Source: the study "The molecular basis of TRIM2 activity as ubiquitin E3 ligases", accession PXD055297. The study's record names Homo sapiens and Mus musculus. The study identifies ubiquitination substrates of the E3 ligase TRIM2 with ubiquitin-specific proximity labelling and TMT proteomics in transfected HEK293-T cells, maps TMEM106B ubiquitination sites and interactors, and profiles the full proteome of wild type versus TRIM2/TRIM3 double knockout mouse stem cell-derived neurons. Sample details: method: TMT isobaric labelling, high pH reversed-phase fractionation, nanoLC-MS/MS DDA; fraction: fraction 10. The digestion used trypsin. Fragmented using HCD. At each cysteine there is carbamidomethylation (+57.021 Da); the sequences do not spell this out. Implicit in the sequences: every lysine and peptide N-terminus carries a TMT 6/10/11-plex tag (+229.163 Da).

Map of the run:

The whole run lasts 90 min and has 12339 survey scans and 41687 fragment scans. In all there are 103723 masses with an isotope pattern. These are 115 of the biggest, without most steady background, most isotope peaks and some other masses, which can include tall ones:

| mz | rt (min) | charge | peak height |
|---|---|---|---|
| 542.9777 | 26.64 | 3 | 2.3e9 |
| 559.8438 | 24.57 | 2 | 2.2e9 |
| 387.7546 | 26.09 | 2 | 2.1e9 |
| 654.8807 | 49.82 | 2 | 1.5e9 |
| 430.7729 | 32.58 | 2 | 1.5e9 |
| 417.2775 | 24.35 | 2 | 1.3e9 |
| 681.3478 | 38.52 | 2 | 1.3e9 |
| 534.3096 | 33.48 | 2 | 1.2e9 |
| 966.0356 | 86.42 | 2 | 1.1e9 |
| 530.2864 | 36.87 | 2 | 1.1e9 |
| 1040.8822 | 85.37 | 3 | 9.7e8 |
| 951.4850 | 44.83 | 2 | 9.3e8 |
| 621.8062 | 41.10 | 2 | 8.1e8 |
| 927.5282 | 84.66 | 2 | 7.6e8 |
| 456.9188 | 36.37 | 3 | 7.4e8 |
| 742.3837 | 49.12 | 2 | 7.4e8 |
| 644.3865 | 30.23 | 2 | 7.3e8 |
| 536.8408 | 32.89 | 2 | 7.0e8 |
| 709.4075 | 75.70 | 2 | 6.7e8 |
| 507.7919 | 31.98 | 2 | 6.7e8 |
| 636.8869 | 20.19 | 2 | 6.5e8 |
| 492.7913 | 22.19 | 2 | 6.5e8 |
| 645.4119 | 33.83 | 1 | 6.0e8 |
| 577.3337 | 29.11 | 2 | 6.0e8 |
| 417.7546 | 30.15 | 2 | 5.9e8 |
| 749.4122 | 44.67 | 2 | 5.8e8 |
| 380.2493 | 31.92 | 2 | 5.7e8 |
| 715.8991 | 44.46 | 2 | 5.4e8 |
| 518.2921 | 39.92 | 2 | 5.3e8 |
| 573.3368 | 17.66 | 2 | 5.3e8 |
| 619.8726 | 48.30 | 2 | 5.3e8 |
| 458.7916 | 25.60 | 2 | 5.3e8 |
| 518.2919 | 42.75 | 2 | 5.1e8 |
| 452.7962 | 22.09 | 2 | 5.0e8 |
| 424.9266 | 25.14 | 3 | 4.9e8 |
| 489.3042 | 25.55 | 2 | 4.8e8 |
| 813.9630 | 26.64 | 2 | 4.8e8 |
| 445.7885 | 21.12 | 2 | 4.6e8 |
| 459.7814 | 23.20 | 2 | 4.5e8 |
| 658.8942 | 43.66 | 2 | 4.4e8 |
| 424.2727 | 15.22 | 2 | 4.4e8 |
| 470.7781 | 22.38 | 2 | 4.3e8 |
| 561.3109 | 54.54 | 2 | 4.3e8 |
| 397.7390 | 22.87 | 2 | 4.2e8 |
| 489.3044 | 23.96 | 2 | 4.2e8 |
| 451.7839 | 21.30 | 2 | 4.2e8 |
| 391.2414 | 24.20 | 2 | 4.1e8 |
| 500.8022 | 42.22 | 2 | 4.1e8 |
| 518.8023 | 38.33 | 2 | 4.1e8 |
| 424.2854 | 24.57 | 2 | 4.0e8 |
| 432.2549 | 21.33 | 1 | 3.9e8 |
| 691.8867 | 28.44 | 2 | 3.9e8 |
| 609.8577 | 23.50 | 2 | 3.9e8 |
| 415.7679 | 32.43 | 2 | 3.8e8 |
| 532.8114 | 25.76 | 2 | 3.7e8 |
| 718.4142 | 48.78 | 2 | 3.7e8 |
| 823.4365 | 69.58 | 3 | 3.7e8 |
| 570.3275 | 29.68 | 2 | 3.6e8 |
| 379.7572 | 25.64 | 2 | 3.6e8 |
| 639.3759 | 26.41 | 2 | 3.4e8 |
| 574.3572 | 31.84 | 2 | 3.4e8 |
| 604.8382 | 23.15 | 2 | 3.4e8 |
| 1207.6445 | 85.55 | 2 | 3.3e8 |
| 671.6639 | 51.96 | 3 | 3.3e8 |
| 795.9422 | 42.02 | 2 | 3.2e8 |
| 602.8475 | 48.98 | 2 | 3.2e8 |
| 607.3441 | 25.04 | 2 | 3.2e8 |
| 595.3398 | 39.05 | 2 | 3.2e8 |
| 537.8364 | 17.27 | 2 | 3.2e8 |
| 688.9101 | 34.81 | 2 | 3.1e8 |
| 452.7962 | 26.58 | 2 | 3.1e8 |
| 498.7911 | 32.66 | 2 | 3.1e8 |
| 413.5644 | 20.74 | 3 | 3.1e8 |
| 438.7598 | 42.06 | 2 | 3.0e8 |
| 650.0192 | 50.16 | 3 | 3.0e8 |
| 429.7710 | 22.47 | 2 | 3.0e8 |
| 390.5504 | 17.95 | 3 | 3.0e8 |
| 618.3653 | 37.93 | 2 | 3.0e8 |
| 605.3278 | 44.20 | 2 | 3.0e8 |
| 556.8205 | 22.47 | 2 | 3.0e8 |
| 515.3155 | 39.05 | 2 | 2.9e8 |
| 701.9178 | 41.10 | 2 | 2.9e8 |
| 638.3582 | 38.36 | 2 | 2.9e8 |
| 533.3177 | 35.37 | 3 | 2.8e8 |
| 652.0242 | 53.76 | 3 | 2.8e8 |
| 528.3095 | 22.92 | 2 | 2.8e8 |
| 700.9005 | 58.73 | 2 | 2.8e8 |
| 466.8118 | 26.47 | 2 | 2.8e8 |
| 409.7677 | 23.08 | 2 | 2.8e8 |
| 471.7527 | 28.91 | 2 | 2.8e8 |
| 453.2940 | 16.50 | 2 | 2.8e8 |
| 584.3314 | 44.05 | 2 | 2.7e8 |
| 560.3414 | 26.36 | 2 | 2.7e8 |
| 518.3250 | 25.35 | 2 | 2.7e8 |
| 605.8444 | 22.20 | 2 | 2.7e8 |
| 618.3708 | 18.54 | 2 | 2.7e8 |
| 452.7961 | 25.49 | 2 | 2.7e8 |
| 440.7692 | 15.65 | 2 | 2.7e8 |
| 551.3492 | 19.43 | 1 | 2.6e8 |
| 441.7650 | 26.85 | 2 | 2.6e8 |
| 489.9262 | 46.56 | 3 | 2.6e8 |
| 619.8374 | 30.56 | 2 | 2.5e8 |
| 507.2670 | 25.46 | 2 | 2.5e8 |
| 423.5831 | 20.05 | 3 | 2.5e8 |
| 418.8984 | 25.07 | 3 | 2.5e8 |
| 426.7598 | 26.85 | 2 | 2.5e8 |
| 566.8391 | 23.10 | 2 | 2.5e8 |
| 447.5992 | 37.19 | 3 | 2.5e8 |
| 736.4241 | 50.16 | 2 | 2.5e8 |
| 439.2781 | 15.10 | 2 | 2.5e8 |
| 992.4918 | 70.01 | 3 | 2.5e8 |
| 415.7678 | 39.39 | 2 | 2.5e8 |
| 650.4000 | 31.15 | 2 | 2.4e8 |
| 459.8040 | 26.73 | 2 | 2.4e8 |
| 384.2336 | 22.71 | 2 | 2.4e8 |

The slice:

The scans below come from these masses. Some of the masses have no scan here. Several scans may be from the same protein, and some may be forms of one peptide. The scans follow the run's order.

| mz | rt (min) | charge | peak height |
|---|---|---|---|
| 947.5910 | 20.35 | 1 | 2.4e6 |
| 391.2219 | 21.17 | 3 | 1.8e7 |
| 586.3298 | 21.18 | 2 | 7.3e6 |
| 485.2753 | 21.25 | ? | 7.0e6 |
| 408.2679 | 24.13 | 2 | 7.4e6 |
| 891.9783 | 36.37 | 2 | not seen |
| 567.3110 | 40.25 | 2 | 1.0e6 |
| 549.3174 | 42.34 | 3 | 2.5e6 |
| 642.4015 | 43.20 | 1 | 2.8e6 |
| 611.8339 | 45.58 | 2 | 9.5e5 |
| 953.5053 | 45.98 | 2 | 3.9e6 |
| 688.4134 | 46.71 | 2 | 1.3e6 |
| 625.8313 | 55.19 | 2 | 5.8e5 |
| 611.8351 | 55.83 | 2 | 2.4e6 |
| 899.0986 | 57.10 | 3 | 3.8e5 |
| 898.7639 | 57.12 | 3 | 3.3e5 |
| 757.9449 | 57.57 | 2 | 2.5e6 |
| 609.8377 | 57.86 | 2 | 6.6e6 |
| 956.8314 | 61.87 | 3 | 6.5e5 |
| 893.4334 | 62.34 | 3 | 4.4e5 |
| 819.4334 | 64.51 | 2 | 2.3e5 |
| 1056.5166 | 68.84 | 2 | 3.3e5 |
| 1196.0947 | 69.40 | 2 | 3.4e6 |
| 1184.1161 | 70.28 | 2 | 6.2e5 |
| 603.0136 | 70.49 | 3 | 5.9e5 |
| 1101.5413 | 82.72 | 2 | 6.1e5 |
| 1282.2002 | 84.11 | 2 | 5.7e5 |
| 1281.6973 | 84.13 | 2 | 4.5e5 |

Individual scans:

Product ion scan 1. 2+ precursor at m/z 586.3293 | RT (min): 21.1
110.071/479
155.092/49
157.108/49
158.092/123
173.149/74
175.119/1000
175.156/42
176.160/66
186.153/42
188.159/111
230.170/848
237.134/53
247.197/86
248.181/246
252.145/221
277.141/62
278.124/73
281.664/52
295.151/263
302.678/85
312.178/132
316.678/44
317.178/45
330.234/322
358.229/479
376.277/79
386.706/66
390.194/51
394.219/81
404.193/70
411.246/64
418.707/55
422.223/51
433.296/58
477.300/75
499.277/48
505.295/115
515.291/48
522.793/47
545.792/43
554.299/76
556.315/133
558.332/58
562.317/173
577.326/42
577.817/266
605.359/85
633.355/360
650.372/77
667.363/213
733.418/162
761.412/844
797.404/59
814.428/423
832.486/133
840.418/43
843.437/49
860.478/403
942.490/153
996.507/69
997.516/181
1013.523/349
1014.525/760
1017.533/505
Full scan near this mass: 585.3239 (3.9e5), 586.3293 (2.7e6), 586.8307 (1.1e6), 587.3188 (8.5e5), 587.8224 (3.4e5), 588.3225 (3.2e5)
Peptide: QFGAQVHR
Confidence in the match: 99%
Annotation: y1+ (175.119), y2+ (312.178), y3+ (411.246), y6+ (667.363), y7+ (814.428), b1+ (358.229), b2+ (505.295), b3+ (562.317), b4+ (633.355), b5+ (761.412), b6+ (860.478), b7++ (499.277), y1-H2O+ (157.108), y1-NH3+ (158.092), y2-NH3+ (295.151), y3-NH3+ (394.219), y7-NH3+ (797.404), a1+ (330.234), a2+ (477.300), a4+ (605.359), a5+ (733.418), a6+ (832.486), p-H2O++ (577.326), p-NH3++ (577.817), internal-VH (237.134), internal-FGAQ (404.193), H immonium (110.071), cleaved tag (230.170)

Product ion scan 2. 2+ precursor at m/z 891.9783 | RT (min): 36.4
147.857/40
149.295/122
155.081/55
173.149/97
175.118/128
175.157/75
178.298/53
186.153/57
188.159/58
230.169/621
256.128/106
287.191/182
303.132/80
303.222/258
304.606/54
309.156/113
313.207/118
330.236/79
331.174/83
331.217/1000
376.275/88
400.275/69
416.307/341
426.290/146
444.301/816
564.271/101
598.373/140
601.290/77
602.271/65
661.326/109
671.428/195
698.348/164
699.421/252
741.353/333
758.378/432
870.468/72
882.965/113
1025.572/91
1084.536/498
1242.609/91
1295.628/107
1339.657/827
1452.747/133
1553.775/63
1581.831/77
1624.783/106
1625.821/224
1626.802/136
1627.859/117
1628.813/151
Peptide: TLPGTPGATPPASGSSR
Confidence in the match: 99%
Annotation: y1+ (175.118), y6+ (564.271), y7+ (661.326), y8+ (758.378), y12+ (1084.536), y14+ (1242.609), y15+ (1339.657), y16+ (1452.747), b1+ (331.217), b2+ (444.301), b4+ (598.373), b5+ (699.421), b9+ (1025.572), y3-H2O+ (331.174), y8-NH3+ (741.353), b2-H2O+ (426.290), a1+ (303.222), a2+ (416.307), a5+ (671.428), p-H2O++ (882.965), internal-PG (155.081), internal-PGT (256.128), internal-ASGS (303.132), cleaved tag (230.169)

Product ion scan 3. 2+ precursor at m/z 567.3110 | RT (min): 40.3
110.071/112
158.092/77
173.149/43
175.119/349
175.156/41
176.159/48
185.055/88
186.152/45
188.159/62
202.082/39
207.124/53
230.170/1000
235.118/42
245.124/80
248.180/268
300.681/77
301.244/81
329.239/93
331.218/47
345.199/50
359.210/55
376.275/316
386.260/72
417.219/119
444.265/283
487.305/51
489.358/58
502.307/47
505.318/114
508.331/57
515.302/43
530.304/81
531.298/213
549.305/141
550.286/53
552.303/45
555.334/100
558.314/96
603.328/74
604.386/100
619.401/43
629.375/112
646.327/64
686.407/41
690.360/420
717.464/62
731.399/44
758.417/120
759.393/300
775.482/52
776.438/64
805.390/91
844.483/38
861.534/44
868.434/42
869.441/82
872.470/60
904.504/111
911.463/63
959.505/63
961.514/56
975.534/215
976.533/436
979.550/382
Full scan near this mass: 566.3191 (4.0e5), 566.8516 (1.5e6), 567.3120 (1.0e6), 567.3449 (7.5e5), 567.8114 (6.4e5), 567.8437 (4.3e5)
Peptide: VDSPMLSR
Confidence in the match: 99%
Annotation: y1+ (175.119), y5+ (603.328), y6+ (690.360), y7+ (805.390), b1+ (329.239), b2+ (444.265), b3+ (531.298), b5+ (759.393), b6+ (872.470), b7+ (959.505), y1-NH3+ (158.092), y2-NH3+ (245.124), a1+ (301.244), a5+ (731.399), a6+ (844.483), cleaved tag (230.170)

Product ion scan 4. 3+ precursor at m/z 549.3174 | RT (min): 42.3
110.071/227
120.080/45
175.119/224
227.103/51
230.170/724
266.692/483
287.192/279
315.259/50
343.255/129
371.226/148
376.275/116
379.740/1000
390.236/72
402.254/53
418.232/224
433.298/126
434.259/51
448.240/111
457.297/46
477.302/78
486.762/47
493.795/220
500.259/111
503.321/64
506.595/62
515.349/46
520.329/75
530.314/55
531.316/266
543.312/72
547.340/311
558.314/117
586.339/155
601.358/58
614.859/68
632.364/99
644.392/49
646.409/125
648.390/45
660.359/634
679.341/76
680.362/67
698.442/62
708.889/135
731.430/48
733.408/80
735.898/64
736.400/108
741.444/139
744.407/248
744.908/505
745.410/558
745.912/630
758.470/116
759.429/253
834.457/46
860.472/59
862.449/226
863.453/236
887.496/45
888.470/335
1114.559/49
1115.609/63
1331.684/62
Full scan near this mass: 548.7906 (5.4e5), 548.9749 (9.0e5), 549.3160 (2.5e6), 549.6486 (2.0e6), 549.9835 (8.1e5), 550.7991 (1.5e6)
Peptide: GMIEVEPEKR
Confidence in the match: 99%
Annotation: y1+ (175.119), y2++ (266.692), y4+ (758.470), y4++ (379.740), y6++ (493.795), y7++ (558.314), y8++ (614.859), b1+ (287.192), b2+ (418.232), b3+ (531.316), b4+ (660.359), b5+ (759.429), b6+ (888.470), b8+ (1114.559), y2-NH3+ (515.349), y3-NH3+ (644.392), y4-NH3+ (741.444), y4-NH3++ (371.226), a2+ (390.236), a3+ (503.321), a4+ (632.364), a5+ (731.430), a6+ (860.472), p-H2O+++ (543.312), internal-EP (227.103), cleaved tag (230.170)

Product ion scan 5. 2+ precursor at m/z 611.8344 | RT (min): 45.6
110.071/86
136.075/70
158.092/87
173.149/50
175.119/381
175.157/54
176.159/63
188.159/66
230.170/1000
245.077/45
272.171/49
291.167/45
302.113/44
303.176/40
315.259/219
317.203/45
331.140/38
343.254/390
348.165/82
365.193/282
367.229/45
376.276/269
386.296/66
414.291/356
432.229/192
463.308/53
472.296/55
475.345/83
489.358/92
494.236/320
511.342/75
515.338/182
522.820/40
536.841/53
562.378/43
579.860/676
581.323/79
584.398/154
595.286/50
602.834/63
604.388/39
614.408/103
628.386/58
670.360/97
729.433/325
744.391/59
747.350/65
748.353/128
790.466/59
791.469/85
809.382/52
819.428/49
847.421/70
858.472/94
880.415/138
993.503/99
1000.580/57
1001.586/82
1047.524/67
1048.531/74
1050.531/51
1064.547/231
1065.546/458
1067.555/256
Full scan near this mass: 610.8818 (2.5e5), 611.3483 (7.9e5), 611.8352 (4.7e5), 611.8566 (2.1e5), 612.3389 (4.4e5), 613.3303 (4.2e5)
Peptide: LATVDEW[+3.9949]R
Confidence in the match: 90%
Annotation: y1+ (175.119), y2+ (365.193), y3+ (494.236), y6+ (809.382), y7+ (880.415), b1+ (343.254), b2+ (414.291), b3+ (515.338), b4+ (614.408), b5+ (729.433), b6+ (858.472), y1-NH3+ (158.092), y2-NH3+ (348.165), a1+ (315.259), a2+ (386.296), p-H2O++ (602.834), cleaved tag (230.170)

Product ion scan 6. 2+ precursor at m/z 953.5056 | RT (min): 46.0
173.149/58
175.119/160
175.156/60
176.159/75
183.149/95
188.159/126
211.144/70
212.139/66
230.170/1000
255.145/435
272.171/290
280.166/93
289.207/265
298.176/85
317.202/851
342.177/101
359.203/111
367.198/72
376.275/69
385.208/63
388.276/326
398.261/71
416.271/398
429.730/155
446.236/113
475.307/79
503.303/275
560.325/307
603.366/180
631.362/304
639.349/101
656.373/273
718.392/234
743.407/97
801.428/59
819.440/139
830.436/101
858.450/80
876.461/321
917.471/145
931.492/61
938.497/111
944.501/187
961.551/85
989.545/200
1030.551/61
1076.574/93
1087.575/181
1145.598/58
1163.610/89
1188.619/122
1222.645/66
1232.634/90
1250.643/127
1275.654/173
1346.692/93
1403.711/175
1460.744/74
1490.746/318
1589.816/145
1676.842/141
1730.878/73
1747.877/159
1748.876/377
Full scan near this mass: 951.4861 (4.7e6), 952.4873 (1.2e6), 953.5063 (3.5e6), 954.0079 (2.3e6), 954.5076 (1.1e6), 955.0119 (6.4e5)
Peptide: SVSGASTGLSSSPLSSPR
Confidence in the match: 99%
Annotation: y1+ (175.119), y2+ (272.171), y3+ (359.203), y4+ (446.236), y6+ (656.373), y7+ (743.407), y8+ (830.436), y9+ (917.471), y10+ (1030.551), y11+ (1087.575), y12+ (1188.619), y13+ (1275.654), y14+ (1346.692), y15+ (1403.711), y16+ (1490.746), y17+ (1589.816), b1+ (317.202), b2+ (416.271), b3+ (503.303), b4+ (560.325), b5+ (631.362), b6+ (718.392), b7+ (819.440), b8+ (876.461), b9+ (989.545), b10+ (1076.574), b11+ (1163.610), b12+ (1250.643), y2-NH3+ (255.145), y3-NH3+ (342.177), y6-NH3+ (639.349), b2-H2O+ (398.261), b7-H2O+ (801.428), b8-H2O+ (858.450), b11-H2O+ (1145.598), b12-H2O+ (1232.634), a1+ (289.207), a2+ (388.276), a3+ (475.307), a5+ (603.366), a9+ (961.551), a12+ (1222.645), p-H2O++ (944.501), internal-PL-CO (183.149), internal-PL (211.144), internal-SPL-H2O (280.166), internal-SPL (298.176), internal-SSPL (385.208), cleaved tag (230.170)

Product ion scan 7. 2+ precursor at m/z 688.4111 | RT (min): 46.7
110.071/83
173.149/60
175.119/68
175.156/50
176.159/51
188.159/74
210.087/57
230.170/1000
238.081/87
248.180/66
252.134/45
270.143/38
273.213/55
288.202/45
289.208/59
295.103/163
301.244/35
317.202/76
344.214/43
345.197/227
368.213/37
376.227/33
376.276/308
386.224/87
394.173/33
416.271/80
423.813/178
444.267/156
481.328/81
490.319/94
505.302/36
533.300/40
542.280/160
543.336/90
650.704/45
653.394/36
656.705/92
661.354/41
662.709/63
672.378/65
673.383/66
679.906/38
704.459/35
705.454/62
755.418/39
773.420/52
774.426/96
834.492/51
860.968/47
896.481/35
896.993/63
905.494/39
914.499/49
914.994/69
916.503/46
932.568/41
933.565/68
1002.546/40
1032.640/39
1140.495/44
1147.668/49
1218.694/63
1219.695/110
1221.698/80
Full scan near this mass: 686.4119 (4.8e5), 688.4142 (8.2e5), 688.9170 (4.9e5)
Peptide: DVVETINK
Confidence in the match: 95%
Annotation: y1+ (376.276), y2+ (490.319), y4+ (704.459), y6+ (932.568), b1+ (345.197), b2+ (444.267), b3+ (543.336), b4+ (672.378), b5+ (773.420), y4-NH3++ (344.214), b5-H2O+ (755.418), a1+ (317.202), a2+ (416.271), p-NH3++ (679.906), cleaved tag (230.170)

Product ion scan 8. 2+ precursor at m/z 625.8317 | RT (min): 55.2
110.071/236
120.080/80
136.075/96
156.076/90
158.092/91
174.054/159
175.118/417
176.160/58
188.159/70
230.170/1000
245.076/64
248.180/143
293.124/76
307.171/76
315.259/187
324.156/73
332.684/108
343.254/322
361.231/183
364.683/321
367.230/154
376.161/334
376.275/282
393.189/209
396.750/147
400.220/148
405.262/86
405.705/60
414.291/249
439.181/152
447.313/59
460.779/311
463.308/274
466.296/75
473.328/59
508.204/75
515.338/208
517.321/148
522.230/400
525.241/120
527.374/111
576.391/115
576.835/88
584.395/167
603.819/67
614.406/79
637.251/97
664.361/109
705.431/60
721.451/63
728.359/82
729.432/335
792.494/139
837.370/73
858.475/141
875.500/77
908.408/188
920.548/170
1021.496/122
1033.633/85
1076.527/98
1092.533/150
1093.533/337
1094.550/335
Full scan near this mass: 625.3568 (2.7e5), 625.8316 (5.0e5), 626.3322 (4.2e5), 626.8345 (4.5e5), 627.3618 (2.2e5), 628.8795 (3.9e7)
Against scan 5, the neutral mass is about 27.99 Da heavier. The peaks in common include that scan's b1+, b2+, b3+, b4+, b5+, b6+ and y1+. Moved by the same mass: scan 5's y2+ to 393.189, y3+ to 522.230, y6+ to 837.370, y7+ to 908.408.
Peptide: LATVDEW[+31.9898]R
Confidence in the match: 90%
Annotation: y1+ (175.118), y2+ (393.189), y3+ (522.230), y4+ (637.251), y6+ (837.370), y7+ (908.408), b1+ (343.254), b2+ (414.291), b3+ (515.338), b4+ (614.406), b5+ (729.432), b6+ (858.475), y1-NH3+ (158.092), y2-NH3+ (376.161), a1+ (315.259), cleaved tag (230.170)

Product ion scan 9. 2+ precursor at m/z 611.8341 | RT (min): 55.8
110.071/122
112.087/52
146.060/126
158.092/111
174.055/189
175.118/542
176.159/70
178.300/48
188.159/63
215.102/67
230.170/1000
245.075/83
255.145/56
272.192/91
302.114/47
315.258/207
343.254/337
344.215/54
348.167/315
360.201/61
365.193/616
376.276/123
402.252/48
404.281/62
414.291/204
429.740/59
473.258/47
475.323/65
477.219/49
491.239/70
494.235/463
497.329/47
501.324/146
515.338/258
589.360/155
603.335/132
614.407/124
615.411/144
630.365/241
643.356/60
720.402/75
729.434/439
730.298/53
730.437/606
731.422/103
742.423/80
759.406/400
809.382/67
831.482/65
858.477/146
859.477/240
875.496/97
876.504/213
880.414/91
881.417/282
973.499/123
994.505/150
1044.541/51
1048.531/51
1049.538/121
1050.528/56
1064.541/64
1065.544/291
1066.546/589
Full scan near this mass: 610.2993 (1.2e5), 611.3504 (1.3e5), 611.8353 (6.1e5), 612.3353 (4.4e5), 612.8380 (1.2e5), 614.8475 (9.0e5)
Same precursor as scan 5, but 10 min later. Shared peaks include that scan's b4+, b5+, b6+, y1+, y2+, y3+, y6+ and y7+.
Peptide: LATVDEW[+3.9949]R
Confidence in the match: 90%
Annotation: y1+ (175.118), y2+ (365.193), y3+ (494.235), y6+ (809.382), y7+ (880.414), b1+ (343.254), b2+ (414.291), b3+ (515.338), b4+ (614.407), b5+ (729.434), b6+ (858.477), y1-NH3+ (158.092), y2-NH3+ (348.167), b3-H2O+ (497.329), a1+ (315.258), R-NH3 immonium (112.087), cleaved tag (230.170)

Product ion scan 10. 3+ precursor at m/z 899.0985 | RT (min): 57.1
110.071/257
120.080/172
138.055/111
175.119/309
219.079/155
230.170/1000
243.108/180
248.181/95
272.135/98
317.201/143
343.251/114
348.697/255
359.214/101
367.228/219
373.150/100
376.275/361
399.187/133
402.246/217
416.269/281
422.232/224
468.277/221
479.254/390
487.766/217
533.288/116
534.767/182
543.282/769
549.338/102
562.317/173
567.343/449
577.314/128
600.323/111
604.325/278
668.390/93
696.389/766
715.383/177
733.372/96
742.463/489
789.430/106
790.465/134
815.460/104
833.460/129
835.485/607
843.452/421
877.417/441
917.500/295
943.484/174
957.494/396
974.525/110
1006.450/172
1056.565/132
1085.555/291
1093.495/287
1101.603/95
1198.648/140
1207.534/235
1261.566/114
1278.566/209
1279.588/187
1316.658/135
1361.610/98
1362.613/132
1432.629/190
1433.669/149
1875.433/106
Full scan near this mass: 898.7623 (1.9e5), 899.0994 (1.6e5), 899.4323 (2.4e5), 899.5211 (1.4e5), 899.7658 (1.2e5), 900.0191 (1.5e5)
Peptide: HTVEFNQLAM[+15.9949]ANSEGSEAMLNR picked at isotope +1
Confidence in the match: 99%
Annotation: y1+ (175.119), y3+ (402.246), y4+ (533.288), y5+ (604.325), y6+ (733.372), y8+ (877.417), y9+ (1006.450), y10+ (1093.495), y11+ (1207.534), y12+ (1278.566), b1+ (367.228), b2+ (468.277), b3+ (567.343), b4+ (696.389), b4++ (348.697), b5+ (843.452), b5++ (422.232), b6+ (957.494), b6++ (479.254), b7+ (1085.555), b7++ (543.282), b8+ (1198.648), y2-NH3+ (272.135), y12-NH3+ (1261.566), y13-CH4SO+ (1361.610), b3-H2O+ (549.338), b7-NH3++ (534.767), a4+ (668.390), a5+ (815.460), internal-AM[+15.9949] (219.079), internal-NQ (243.108), H immonium (110.071), F immonium (120.080), cleaved tag (230.170), y13-CH4SO+ M+1 (1362.613)

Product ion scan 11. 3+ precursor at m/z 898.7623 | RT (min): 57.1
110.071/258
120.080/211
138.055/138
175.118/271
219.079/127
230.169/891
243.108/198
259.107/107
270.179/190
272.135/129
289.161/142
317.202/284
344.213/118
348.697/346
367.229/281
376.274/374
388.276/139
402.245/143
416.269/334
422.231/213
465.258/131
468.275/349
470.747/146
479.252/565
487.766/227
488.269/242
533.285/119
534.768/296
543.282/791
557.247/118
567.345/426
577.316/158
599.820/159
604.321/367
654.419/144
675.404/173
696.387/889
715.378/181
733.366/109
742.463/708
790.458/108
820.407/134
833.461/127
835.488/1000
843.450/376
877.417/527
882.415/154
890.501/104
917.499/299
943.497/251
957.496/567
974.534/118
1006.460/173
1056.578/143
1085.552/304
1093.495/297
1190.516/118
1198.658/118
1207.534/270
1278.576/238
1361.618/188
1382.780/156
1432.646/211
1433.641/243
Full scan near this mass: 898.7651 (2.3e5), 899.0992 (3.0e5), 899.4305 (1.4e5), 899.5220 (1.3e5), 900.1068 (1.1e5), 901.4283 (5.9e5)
Peptide: HTVEFNQLAM[+15.9949]ANSEGSEAMLNR
Confidence in the match: 99%
Annotation: y1+ (175.118), y2+ (289.161), y3+ (402.245), y4+ (533.285), y5+ (604.321), y6+ (733.366), y8+ (877.417), y9+ (1006.460), y10+ (1093.495), y11+ (1207.534), y12+ (1278.576), b1+ (367.229), b2+ (468.275), b3+ (567.345), b4+ (696.387), b4++ (348.697), b5+ (843.450), b5++ (422.231), b6+ (957.496), b6++ (479.252), b7+ (1085.552), b7++ (543.282), b8++ (599.820), y2-NH3+ (272.135), y11-NH3+ (1190.516), y14-CH4SO+ (1432.646), b7-NH3++ (534.768), internal-AM[+15.9949] (219.079), internal-NQ (243.108), H immonium (110.071), F immonium (120.080), cleaved tag (230.169), y14-CH4SO+ M+1 (1433.641)

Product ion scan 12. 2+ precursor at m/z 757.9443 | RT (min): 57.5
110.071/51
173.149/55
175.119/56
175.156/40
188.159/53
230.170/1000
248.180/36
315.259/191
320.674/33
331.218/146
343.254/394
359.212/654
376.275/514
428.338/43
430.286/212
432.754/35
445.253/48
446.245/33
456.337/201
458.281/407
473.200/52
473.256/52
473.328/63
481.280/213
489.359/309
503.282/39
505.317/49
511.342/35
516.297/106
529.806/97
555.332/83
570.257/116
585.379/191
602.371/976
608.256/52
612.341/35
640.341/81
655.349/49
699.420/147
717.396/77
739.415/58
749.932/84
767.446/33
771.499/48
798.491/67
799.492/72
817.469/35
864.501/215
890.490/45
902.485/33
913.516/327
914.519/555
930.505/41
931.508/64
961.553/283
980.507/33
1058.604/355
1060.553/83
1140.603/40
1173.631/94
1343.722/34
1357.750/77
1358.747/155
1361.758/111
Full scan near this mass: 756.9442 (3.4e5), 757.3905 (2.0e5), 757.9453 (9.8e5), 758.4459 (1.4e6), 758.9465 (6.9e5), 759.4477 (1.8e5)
Peptide: LIENVDPEK
Confidence in the match: 99%
Annotation: y1+ (376.275), y2+ (505.317), y3+ (602.371), y4+ (717.396), y6+ (930.505), b1+ (343.254), b2+ (456.337), b3+ (585.379), b4+ (699.420), b5+ (798.491), b6+ (913.516), a1+ (315.259), a2+ (428.338), cleaved tag (230.170)

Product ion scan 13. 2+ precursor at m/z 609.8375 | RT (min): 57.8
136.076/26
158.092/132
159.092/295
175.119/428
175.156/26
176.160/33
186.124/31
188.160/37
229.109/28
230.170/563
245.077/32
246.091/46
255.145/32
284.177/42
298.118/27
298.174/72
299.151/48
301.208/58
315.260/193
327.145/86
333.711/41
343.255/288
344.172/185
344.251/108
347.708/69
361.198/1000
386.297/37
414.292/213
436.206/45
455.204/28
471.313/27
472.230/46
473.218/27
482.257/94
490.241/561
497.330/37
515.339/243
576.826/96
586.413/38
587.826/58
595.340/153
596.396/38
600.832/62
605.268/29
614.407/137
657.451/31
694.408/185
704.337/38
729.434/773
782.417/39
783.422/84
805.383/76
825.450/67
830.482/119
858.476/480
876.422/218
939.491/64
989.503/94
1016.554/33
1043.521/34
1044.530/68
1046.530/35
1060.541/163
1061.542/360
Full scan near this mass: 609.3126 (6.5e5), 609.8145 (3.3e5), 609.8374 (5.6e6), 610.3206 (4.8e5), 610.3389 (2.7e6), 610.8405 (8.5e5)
Relative to scan 9, this peptide measures about 3.99 Da lighter. The peaks in common include that scan's b1+, b2+, b3+, b4+, b5+, b6+ and y1+. Shifted by that mass: that scan's y2+ to 361.198, y3+ to 490.241, y6+ to 805.383, y7+ to 876.422.
Peptide: LATVDEWR
Confidence in the match: 99%
Annotation: y1+ (175.119), y2+ (361.198), y3+ (490.241), y4+ (605.268), y5+ (704.337), y6+ (805.383), y7+ (876.422), b1+ (343.255), b2+ (414.292), b3+ (515.339), b4+ (614.407), b5+ (729.434), b6+ (858.476), y1-NH3+ (158.092), y2-NH3+ (344.172), y3-H2O+ (472.230), y3-NH3+ (473.218), b3-H2O+ (497.330), b4-H2O+ (596.396), a1+ (315.260), a2+ (386.297), a4+ (586.413), a6+ (830.482), p-H2O++ (600.832), internal-DE (245.077), W immonium (159.092), cleaved tag (230.170)

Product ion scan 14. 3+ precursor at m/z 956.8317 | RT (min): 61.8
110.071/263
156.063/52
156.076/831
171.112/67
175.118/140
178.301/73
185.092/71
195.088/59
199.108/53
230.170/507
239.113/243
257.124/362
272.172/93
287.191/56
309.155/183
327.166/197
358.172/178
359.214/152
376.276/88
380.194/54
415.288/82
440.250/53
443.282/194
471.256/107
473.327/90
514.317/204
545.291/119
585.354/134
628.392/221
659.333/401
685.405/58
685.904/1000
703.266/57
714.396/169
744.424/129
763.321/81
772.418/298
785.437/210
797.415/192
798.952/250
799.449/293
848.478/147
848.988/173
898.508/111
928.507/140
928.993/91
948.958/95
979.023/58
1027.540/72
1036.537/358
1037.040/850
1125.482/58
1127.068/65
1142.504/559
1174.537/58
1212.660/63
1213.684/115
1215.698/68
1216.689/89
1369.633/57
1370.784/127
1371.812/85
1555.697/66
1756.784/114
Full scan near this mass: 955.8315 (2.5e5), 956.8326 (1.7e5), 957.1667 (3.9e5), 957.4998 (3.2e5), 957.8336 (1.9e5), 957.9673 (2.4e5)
Peptide: GGVAAEALKDPEVCTDPTQLTTH
Confidence in the match: 99%
Annotation: y1+ (156.076), y2+ (257.124), y3+ (358.172), y4+ (471.256), y7+ (797.415), b1+ (287.191), b3+ (443.282), b4+ (514.317), b5+ (585.354), b6+ (714.396), b7+ (785.437), b8+ (898.508), b9++ (628.392), b10++ (685.904), b12++ (798.952), b13++ (848.478), b14++ (928.507), b15++ (979.023), b16++ (1036.537), y2-H2O+ (239.113), b16-H2O++ (1027.540), b18-NH3++ (1127.068), a3+ (415.288), internal-VA (171.112), internal-PT (199.108), internal-PTQ-H2O (309.155), internal-PTQ (327.166), internal-PTQL (440.250), H immonium (110.071), cleaved tag (230.170), b12++ M+1 (799.449), b16++ M+1 (1037.040)

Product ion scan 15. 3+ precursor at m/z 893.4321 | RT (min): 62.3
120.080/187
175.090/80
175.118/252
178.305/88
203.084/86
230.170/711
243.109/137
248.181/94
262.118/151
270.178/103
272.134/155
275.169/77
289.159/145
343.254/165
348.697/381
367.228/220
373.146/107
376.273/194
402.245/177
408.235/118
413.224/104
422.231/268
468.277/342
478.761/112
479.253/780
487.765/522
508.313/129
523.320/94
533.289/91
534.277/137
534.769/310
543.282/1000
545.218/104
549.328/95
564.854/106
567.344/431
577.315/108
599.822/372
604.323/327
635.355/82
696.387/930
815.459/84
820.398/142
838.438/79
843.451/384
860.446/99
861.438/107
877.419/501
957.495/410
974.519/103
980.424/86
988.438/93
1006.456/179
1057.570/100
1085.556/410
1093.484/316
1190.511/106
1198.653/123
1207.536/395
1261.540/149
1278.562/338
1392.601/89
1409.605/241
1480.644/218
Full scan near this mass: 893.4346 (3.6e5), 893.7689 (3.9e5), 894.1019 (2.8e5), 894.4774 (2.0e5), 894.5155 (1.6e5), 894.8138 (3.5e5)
Against scan 11, this peptide measures about 15.99 Da lighter. Recurring here: scan 11's y3+, y4+, y5+, y8+, y9+, y10+, y11+ and y12+.
Peptide: HTVEFNQLAMANSEGSEAMLNR
Confidence in the match: 99%
Annotation: y1+ (175.118), y2+ (289.159), y3+ (402.245), y4+ (533.289), y5+ (604.323), y7+ (820.398), y8+ (877.419), y9+ (1006.456), y10+ (1093.484), y11+ (1207.536), y12+ (1278.562), y13+ (1409.605), y14+ (1480.644), b1+ (367.228), b2+ (468.277), b3+ (567.344), b4+ (696.387), b4++ (348.697), b5+ (843.451), b5++ (422.231), b6+ (957.495), b6++ (479.253), b7+ (1085.556), b7++ (543.282), b8+ (1198.653), b8++ (599.822), y2-NH3+ (272.134), y9-H2O+ (988.438), y11-NH3+ (1190.511), y12-NH3+ (1261.540), b3-H2O+ (549.328), b3-H2O++ (275.169), b5-H2O++ (413.224), b7-H2O++ (534.277), b7-NH3++ (534.769), a5+ (815.459), internal-AM-CO (175.090), internal-AM (203.084), internal-NQ (243.109), internal-FN (262.118), F immonium (120.080), cleaved tag (230.170)

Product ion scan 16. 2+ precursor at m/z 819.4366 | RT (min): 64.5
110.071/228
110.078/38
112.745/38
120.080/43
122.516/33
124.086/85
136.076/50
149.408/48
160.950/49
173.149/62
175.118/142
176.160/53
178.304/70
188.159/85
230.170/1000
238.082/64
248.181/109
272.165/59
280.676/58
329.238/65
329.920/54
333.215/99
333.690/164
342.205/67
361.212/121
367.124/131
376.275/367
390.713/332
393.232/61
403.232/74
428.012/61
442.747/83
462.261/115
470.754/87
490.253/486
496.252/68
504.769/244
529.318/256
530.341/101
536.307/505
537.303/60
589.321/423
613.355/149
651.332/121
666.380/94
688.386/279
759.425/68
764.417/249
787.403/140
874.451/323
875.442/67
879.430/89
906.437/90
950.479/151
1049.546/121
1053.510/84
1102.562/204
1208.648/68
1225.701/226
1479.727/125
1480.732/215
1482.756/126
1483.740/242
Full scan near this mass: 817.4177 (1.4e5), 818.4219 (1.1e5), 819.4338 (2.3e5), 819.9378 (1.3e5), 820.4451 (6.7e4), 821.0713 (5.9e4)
Peptide: MEVVADIDCK
Confidence in the match: 99%
Annotation: y1+ (376.275), y2+ (536.307), y3+ (651.332), y4+ (764.417), y6+ (950.479), y7+ (1049.546), b1+ (361.212), b2+ (490.253), b3+ (589.321), b4+ (688.386), b5+ (759.425), b6+ (874.451), b8+ (1102.562), a1+ (333.215), a2+ (462.261), cleaved tag (230.170)

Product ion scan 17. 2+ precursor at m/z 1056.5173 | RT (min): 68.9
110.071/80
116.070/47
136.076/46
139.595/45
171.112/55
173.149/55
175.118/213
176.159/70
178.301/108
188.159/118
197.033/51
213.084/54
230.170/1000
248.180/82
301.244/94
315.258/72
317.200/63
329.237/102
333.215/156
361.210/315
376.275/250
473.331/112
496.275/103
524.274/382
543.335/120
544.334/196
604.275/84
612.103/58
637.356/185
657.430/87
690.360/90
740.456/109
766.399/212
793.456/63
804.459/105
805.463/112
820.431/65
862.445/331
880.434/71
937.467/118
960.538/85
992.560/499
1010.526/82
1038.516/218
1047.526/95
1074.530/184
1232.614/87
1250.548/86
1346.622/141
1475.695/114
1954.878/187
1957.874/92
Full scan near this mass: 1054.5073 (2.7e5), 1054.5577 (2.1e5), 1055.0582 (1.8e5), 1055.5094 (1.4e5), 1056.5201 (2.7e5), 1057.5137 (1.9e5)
Peptide: MYLENGTPDTAAMALER
Confidence in the match: 99%
Annotation: y1+ (175.118), y6+ (690.360), y8+ (862.445), y10+ (1074.530), y12+ (1232.614), y13+ (1346.622), y14+ (1475.695), b1+ (361.210), b2+ (524.274), b3+ (637.356), b4+ (766.399), b5+ (880.434), b6+ (937.467), b7+ (1038.516), a1+ (333.215), a2+ (496.275), p-H2O++ (1047.526), Y immonium (136.076), cleaved tag (230.170)

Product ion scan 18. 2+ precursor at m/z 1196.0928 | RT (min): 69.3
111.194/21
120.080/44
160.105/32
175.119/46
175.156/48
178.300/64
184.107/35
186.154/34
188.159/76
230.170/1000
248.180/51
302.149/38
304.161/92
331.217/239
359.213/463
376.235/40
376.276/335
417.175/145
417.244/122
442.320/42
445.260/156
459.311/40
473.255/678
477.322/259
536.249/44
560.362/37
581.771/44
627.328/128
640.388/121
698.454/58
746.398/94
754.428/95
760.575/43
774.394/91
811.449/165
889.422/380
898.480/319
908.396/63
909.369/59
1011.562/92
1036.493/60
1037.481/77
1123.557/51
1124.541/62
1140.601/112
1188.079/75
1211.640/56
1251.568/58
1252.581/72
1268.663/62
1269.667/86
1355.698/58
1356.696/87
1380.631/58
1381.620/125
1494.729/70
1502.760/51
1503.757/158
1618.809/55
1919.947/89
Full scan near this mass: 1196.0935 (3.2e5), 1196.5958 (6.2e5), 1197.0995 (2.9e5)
Peptide: ENPGFDFSGAEISGNYTK
Confidence in the match: 99%
Annotation: y1+ (376.276), y2+ (477.322), y3+ (640.388), y4+ (754.428), y5+ (811.449), y6+ (898.480), y7+ (1011.562), y8+ (1140.601), y9+ (1211.640), y10+ (1268.663), y11+ (1355.698), y12+ (1502.760), b1+ (359.213), b2+ (473.255), b4+ (627.328), b5+ (774.394), b6+ (889.422), b7+ (1036.493), b10+ (1251.568), b11+ (1380.631), y2-H2O+ (459.311), a1+ (331.217), a2+ (445.260), a5+ (746.398), internal-PGF (302.149), internal-PGFD (417.175), F immonium (120.080), cleaved tag (230.170), b10+ M+1 (1252.581), y10+ M+1 (1269.667), y11+ M+1 (1356.696)

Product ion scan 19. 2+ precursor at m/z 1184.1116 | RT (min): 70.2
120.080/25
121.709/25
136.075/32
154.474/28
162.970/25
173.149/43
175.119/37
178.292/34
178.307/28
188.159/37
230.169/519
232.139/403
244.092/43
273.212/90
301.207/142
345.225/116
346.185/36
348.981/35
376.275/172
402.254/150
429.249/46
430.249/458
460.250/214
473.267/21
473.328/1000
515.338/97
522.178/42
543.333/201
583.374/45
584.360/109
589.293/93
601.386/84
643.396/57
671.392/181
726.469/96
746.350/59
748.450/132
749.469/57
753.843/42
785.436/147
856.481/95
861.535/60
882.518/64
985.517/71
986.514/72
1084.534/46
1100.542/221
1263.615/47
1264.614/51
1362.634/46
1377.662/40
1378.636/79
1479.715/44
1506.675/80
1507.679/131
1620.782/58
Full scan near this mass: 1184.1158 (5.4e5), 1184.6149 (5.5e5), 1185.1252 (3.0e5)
Peptide: AEIQNAEDYNEIFQPK
Confidence in the match: 99%
Annotation: y1+ (376.275), y2+ (473.328), y3+ (601.386), y4+ (748.450), y5+ (861.535), b1+ (301.207), b2+ (430.249), b3+ (543.333), b4+ (671.392), b5+ (785.436), b6+ (856.481), b7+ (985.517), b8+ (1100.542), b9+ (1263.615), b10+ (1377.662), b11+ (1506.675), y3-H2O+ (583.374), y3-NH3+ (584.360), a1+ (273.212), a2+ (402.254), a3+ (515.338), a4+ (643.396), internal-NE (244.092), F immonium (120.080), Y immonium (136.075), cleaved tag (230.169), b7+ M+1 (986.514), b9+ M+1 (1264.614), b11+ M+1 (1507.679)

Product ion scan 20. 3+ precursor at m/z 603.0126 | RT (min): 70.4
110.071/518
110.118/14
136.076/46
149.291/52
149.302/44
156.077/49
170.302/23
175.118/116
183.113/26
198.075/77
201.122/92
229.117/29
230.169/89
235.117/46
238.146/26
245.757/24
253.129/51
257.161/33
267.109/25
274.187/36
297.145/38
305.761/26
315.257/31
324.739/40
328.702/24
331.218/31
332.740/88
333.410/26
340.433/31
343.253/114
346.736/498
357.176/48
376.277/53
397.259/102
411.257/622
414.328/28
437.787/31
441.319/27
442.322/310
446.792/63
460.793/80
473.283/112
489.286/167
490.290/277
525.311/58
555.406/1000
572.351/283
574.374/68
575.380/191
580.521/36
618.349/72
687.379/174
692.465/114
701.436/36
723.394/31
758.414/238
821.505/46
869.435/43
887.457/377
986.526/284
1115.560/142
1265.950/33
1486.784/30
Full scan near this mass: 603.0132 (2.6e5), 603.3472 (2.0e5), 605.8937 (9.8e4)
Peptide: IVLHEVEADVAQVR
Confidence in the match: 99%
Annotation: y1+ (175.118), y2+ (274.187), y4+ (473.283), y5+ (572.351), y6+ (687.379), y7+ (758.414), y8+ (887.457), y9+ (986.526), y10+ (1115.560), b1+ (343.253), b2+ (442.322), b3+ (555.406), b4+ (692.465), b4++ (346.736), b5+ (821.505), b5++ (411.257), b6++ (460.793), b7++ (525.311), b9++ (618.349), y2-NH3+ (257.161), a1+ (315.257), a2+ (414.328), internal-EV-CO (201.122), internal-EV (229.117), internal-HE (267.109), internal-ADVA (357.176), H immonium (110.071), cleaved tag (230.169)

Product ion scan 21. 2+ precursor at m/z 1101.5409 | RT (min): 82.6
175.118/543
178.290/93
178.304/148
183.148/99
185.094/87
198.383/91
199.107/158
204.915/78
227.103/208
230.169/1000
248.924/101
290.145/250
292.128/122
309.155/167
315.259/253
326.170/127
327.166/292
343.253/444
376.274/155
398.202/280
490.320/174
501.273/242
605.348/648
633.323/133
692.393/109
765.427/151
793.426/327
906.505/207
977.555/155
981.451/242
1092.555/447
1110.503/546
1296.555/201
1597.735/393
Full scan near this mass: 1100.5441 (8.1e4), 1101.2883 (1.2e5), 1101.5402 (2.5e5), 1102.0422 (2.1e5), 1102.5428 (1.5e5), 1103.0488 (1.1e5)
Peptide: LFDSTIADEGTW[+3.9949]TLEDR
Confidence in the match: 85%
Annotation: y1+ (175.118), y2+ (290.145), y5+ (633.323), y8+ (981.451), y9+ (1110.503), y11+ (1296.555), y14+ (1597.735), b1+ (343.253), b2+ (490.320), b3+ (605.348), b4+ (692.393), b5+ (793.426), b6+ (906.505), b7+ (977.555), a1+ (315.259), a5+ (765.427), p-H2O++ (1092.555), internal-TW[+3.9949] (292.128), cleaved tag (230.169)

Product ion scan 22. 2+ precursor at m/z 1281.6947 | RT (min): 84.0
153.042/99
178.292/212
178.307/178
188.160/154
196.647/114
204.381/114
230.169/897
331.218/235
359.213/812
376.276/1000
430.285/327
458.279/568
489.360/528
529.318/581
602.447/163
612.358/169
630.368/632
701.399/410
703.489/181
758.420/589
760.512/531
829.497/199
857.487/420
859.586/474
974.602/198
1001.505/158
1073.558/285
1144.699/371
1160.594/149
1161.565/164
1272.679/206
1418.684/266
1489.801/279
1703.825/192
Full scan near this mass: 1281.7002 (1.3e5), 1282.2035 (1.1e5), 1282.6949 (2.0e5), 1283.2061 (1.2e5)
Peptide: EVATAGVTDSEEGIDVGTLLK
Confidence in the match: 99%
Annotation: y1+ (376.276), y2+ (489.360), y3+ (602.447), y4+ (703.489), y5+ (760.512), y6+ (859.586), y7+ (974.602), y9+ (1144.699), y12+ (1489.801), b1+ (359.213), b2+ (458.279), b3+ (529.318), b4+ (630.368), b5+ (701.399), b6+ (758.420), b7+ (857.487), b9+ (1073.558), b10+ (1160.594), b12+ (1418.684), b15+ (1703.825), b4-H2O+ (612.358), a1+ (331.218), a2+ (430.285), a7+ (829.497), p-H2O++ (1272.679), cleaved tag (230.169)

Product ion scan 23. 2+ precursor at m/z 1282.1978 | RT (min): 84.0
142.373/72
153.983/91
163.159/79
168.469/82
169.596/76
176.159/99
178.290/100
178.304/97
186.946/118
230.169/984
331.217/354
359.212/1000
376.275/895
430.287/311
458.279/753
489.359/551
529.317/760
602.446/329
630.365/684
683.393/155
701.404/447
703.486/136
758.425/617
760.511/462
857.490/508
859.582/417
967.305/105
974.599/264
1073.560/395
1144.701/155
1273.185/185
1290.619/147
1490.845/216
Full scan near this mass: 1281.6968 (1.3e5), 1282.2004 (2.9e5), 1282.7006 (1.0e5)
Peptide: EVATAGVTDSEEGIDVGTLLK picked at isotope +1
Confidence in the match: 99%
Annotation: y1+ (376.275), y2+ (489.359), y3+ (602.446), y4+ (703.486), y5+ (760.511), y6+ (859.582), y7+ (974.599), y9+ (1144.701), b1+ (359.212), b2+ (458.279), b3+ (529.317), b4+ (630.365), b5+ (701.404), b6+ (758.425), b7+ (857.490), b9+ (1073.560), b5-H2O+ (683.393), a1+ (331.217), a2+ (430.287), p-NH3++ (1273.185), cleaved tag (230.169)

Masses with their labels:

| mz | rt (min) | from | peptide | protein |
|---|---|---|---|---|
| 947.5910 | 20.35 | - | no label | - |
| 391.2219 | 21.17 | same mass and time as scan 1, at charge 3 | QFGAQVHR | Cmas |
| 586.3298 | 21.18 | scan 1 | QFGAQVHR | Cmas |
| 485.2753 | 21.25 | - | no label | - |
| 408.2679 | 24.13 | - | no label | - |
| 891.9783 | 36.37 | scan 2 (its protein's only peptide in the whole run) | TLPGTPGATPPASGSSR | Dmwd (rests on one peptide) |
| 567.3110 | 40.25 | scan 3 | VDSPMLSR | Brsk1 |
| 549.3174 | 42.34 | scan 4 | GMIEVEPEKR | Brsk1 |
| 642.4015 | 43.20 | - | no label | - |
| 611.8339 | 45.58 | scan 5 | LATVDEW[+3.9949]R | Cmas |
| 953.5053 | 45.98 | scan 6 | SVSGASTGLSSSPLSSPR | Brsk1 |
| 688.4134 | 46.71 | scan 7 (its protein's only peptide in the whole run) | DVVETINK | Plch1 (rests on one peptide) |
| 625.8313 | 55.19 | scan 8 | LATVDEW[+31.9898]R | Cmas |
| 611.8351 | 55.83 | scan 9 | LATVDEW[+3.9949]R | Cmas |
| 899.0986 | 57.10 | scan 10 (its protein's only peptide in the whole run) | HTVEFNQLAM[+15.9949]ANSEGSEAMLNR picked at isotope +1 | CNOT6 (rests on one peptide) |
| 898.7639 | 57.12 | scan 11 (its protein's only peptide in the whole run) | HTVEFNQLAM[+15.9949]ANSEGSEAMLNR | CNOT6 (rests on one peptide) |
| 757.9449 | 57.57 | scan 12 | LIENVDPEK | Napg |
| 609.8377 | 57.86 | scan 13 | LATVDEWR | Cmas |
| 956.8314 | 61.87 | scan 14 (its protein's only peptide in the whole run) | GGVAAEALKDPEVCTDPTQLTTH | Mrpl54 (rests on one peptide) |
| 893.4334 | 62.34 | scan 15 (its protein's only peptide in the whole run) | HTVEFNQLAMANSEGSEAMLNR | CNOT6 (rests on one peptide) |
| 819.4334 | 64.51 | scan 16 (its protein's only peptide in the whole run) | MEVVADIDCK | Osbpl1a (rests on one peptide) |
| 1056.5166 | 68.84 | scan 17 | MYLENGTPDTAAMALER | Napg |
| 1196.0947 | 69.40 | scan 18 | ENPGFDFSGAEISGNYTK | Nudcd2 |
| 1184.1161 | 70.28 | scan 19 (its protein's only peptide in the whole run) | AEIQNAEDYNEIFQPK | Katnb1 (rests on one peptide) |
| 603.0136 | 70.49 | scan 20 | IVLHEVEADVAQVR | Plekha8 (or a close relative) |
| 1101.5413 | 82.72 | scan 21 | LFDSTIADEGTW[+3.9949]TLEDR | Nudcd2 |
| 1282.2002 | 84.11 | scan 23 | EVATAGVTDSEEGIDVGTLLK picked at isotope +1 | Plekha8 |
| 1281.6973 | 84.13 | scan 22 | EVATAGVTDSEEGIDVGTLLK | Plekha8 |

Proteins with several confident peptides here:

- Scans 1, 5, 8, 9 and 13: 2 peptides of N-acylneuraminate cytidylyltransferase (Cmas, Q99KK2). These scans cover residues 101-108 and 349-356 of its 432 residues.
- Scans 3, 4 and 6: 3 peptides of Serine/threonine-protein kinase BRSK1 (Brsk1, Q5RJI5). These scans cover residues 264-273, 382-389 and 432-449 of its 778 residues.
- Scans 12 and 17: 2 peptides of Gamma-soluble NSF attachment protein (Napg, Q9CWZ7). These scans cover residues 104-120 and 124-132 of its 312 residues.
- Scans 18 and 21: 2 peptides of NudC domain-containing protein 2 (Nudcd2, Q9CQ48). These scans cover residues 66-82 and 130-147 of its 157 residues.
- Scans 20, 22 and 23: 2 peptides of Pleckstrin homology domain-containing family A member 8 (Plekha8, Q80W71). These scans cover residues 136-156 and 385-398 of its 519 residues. 1 of the peptides could also come from a close relative.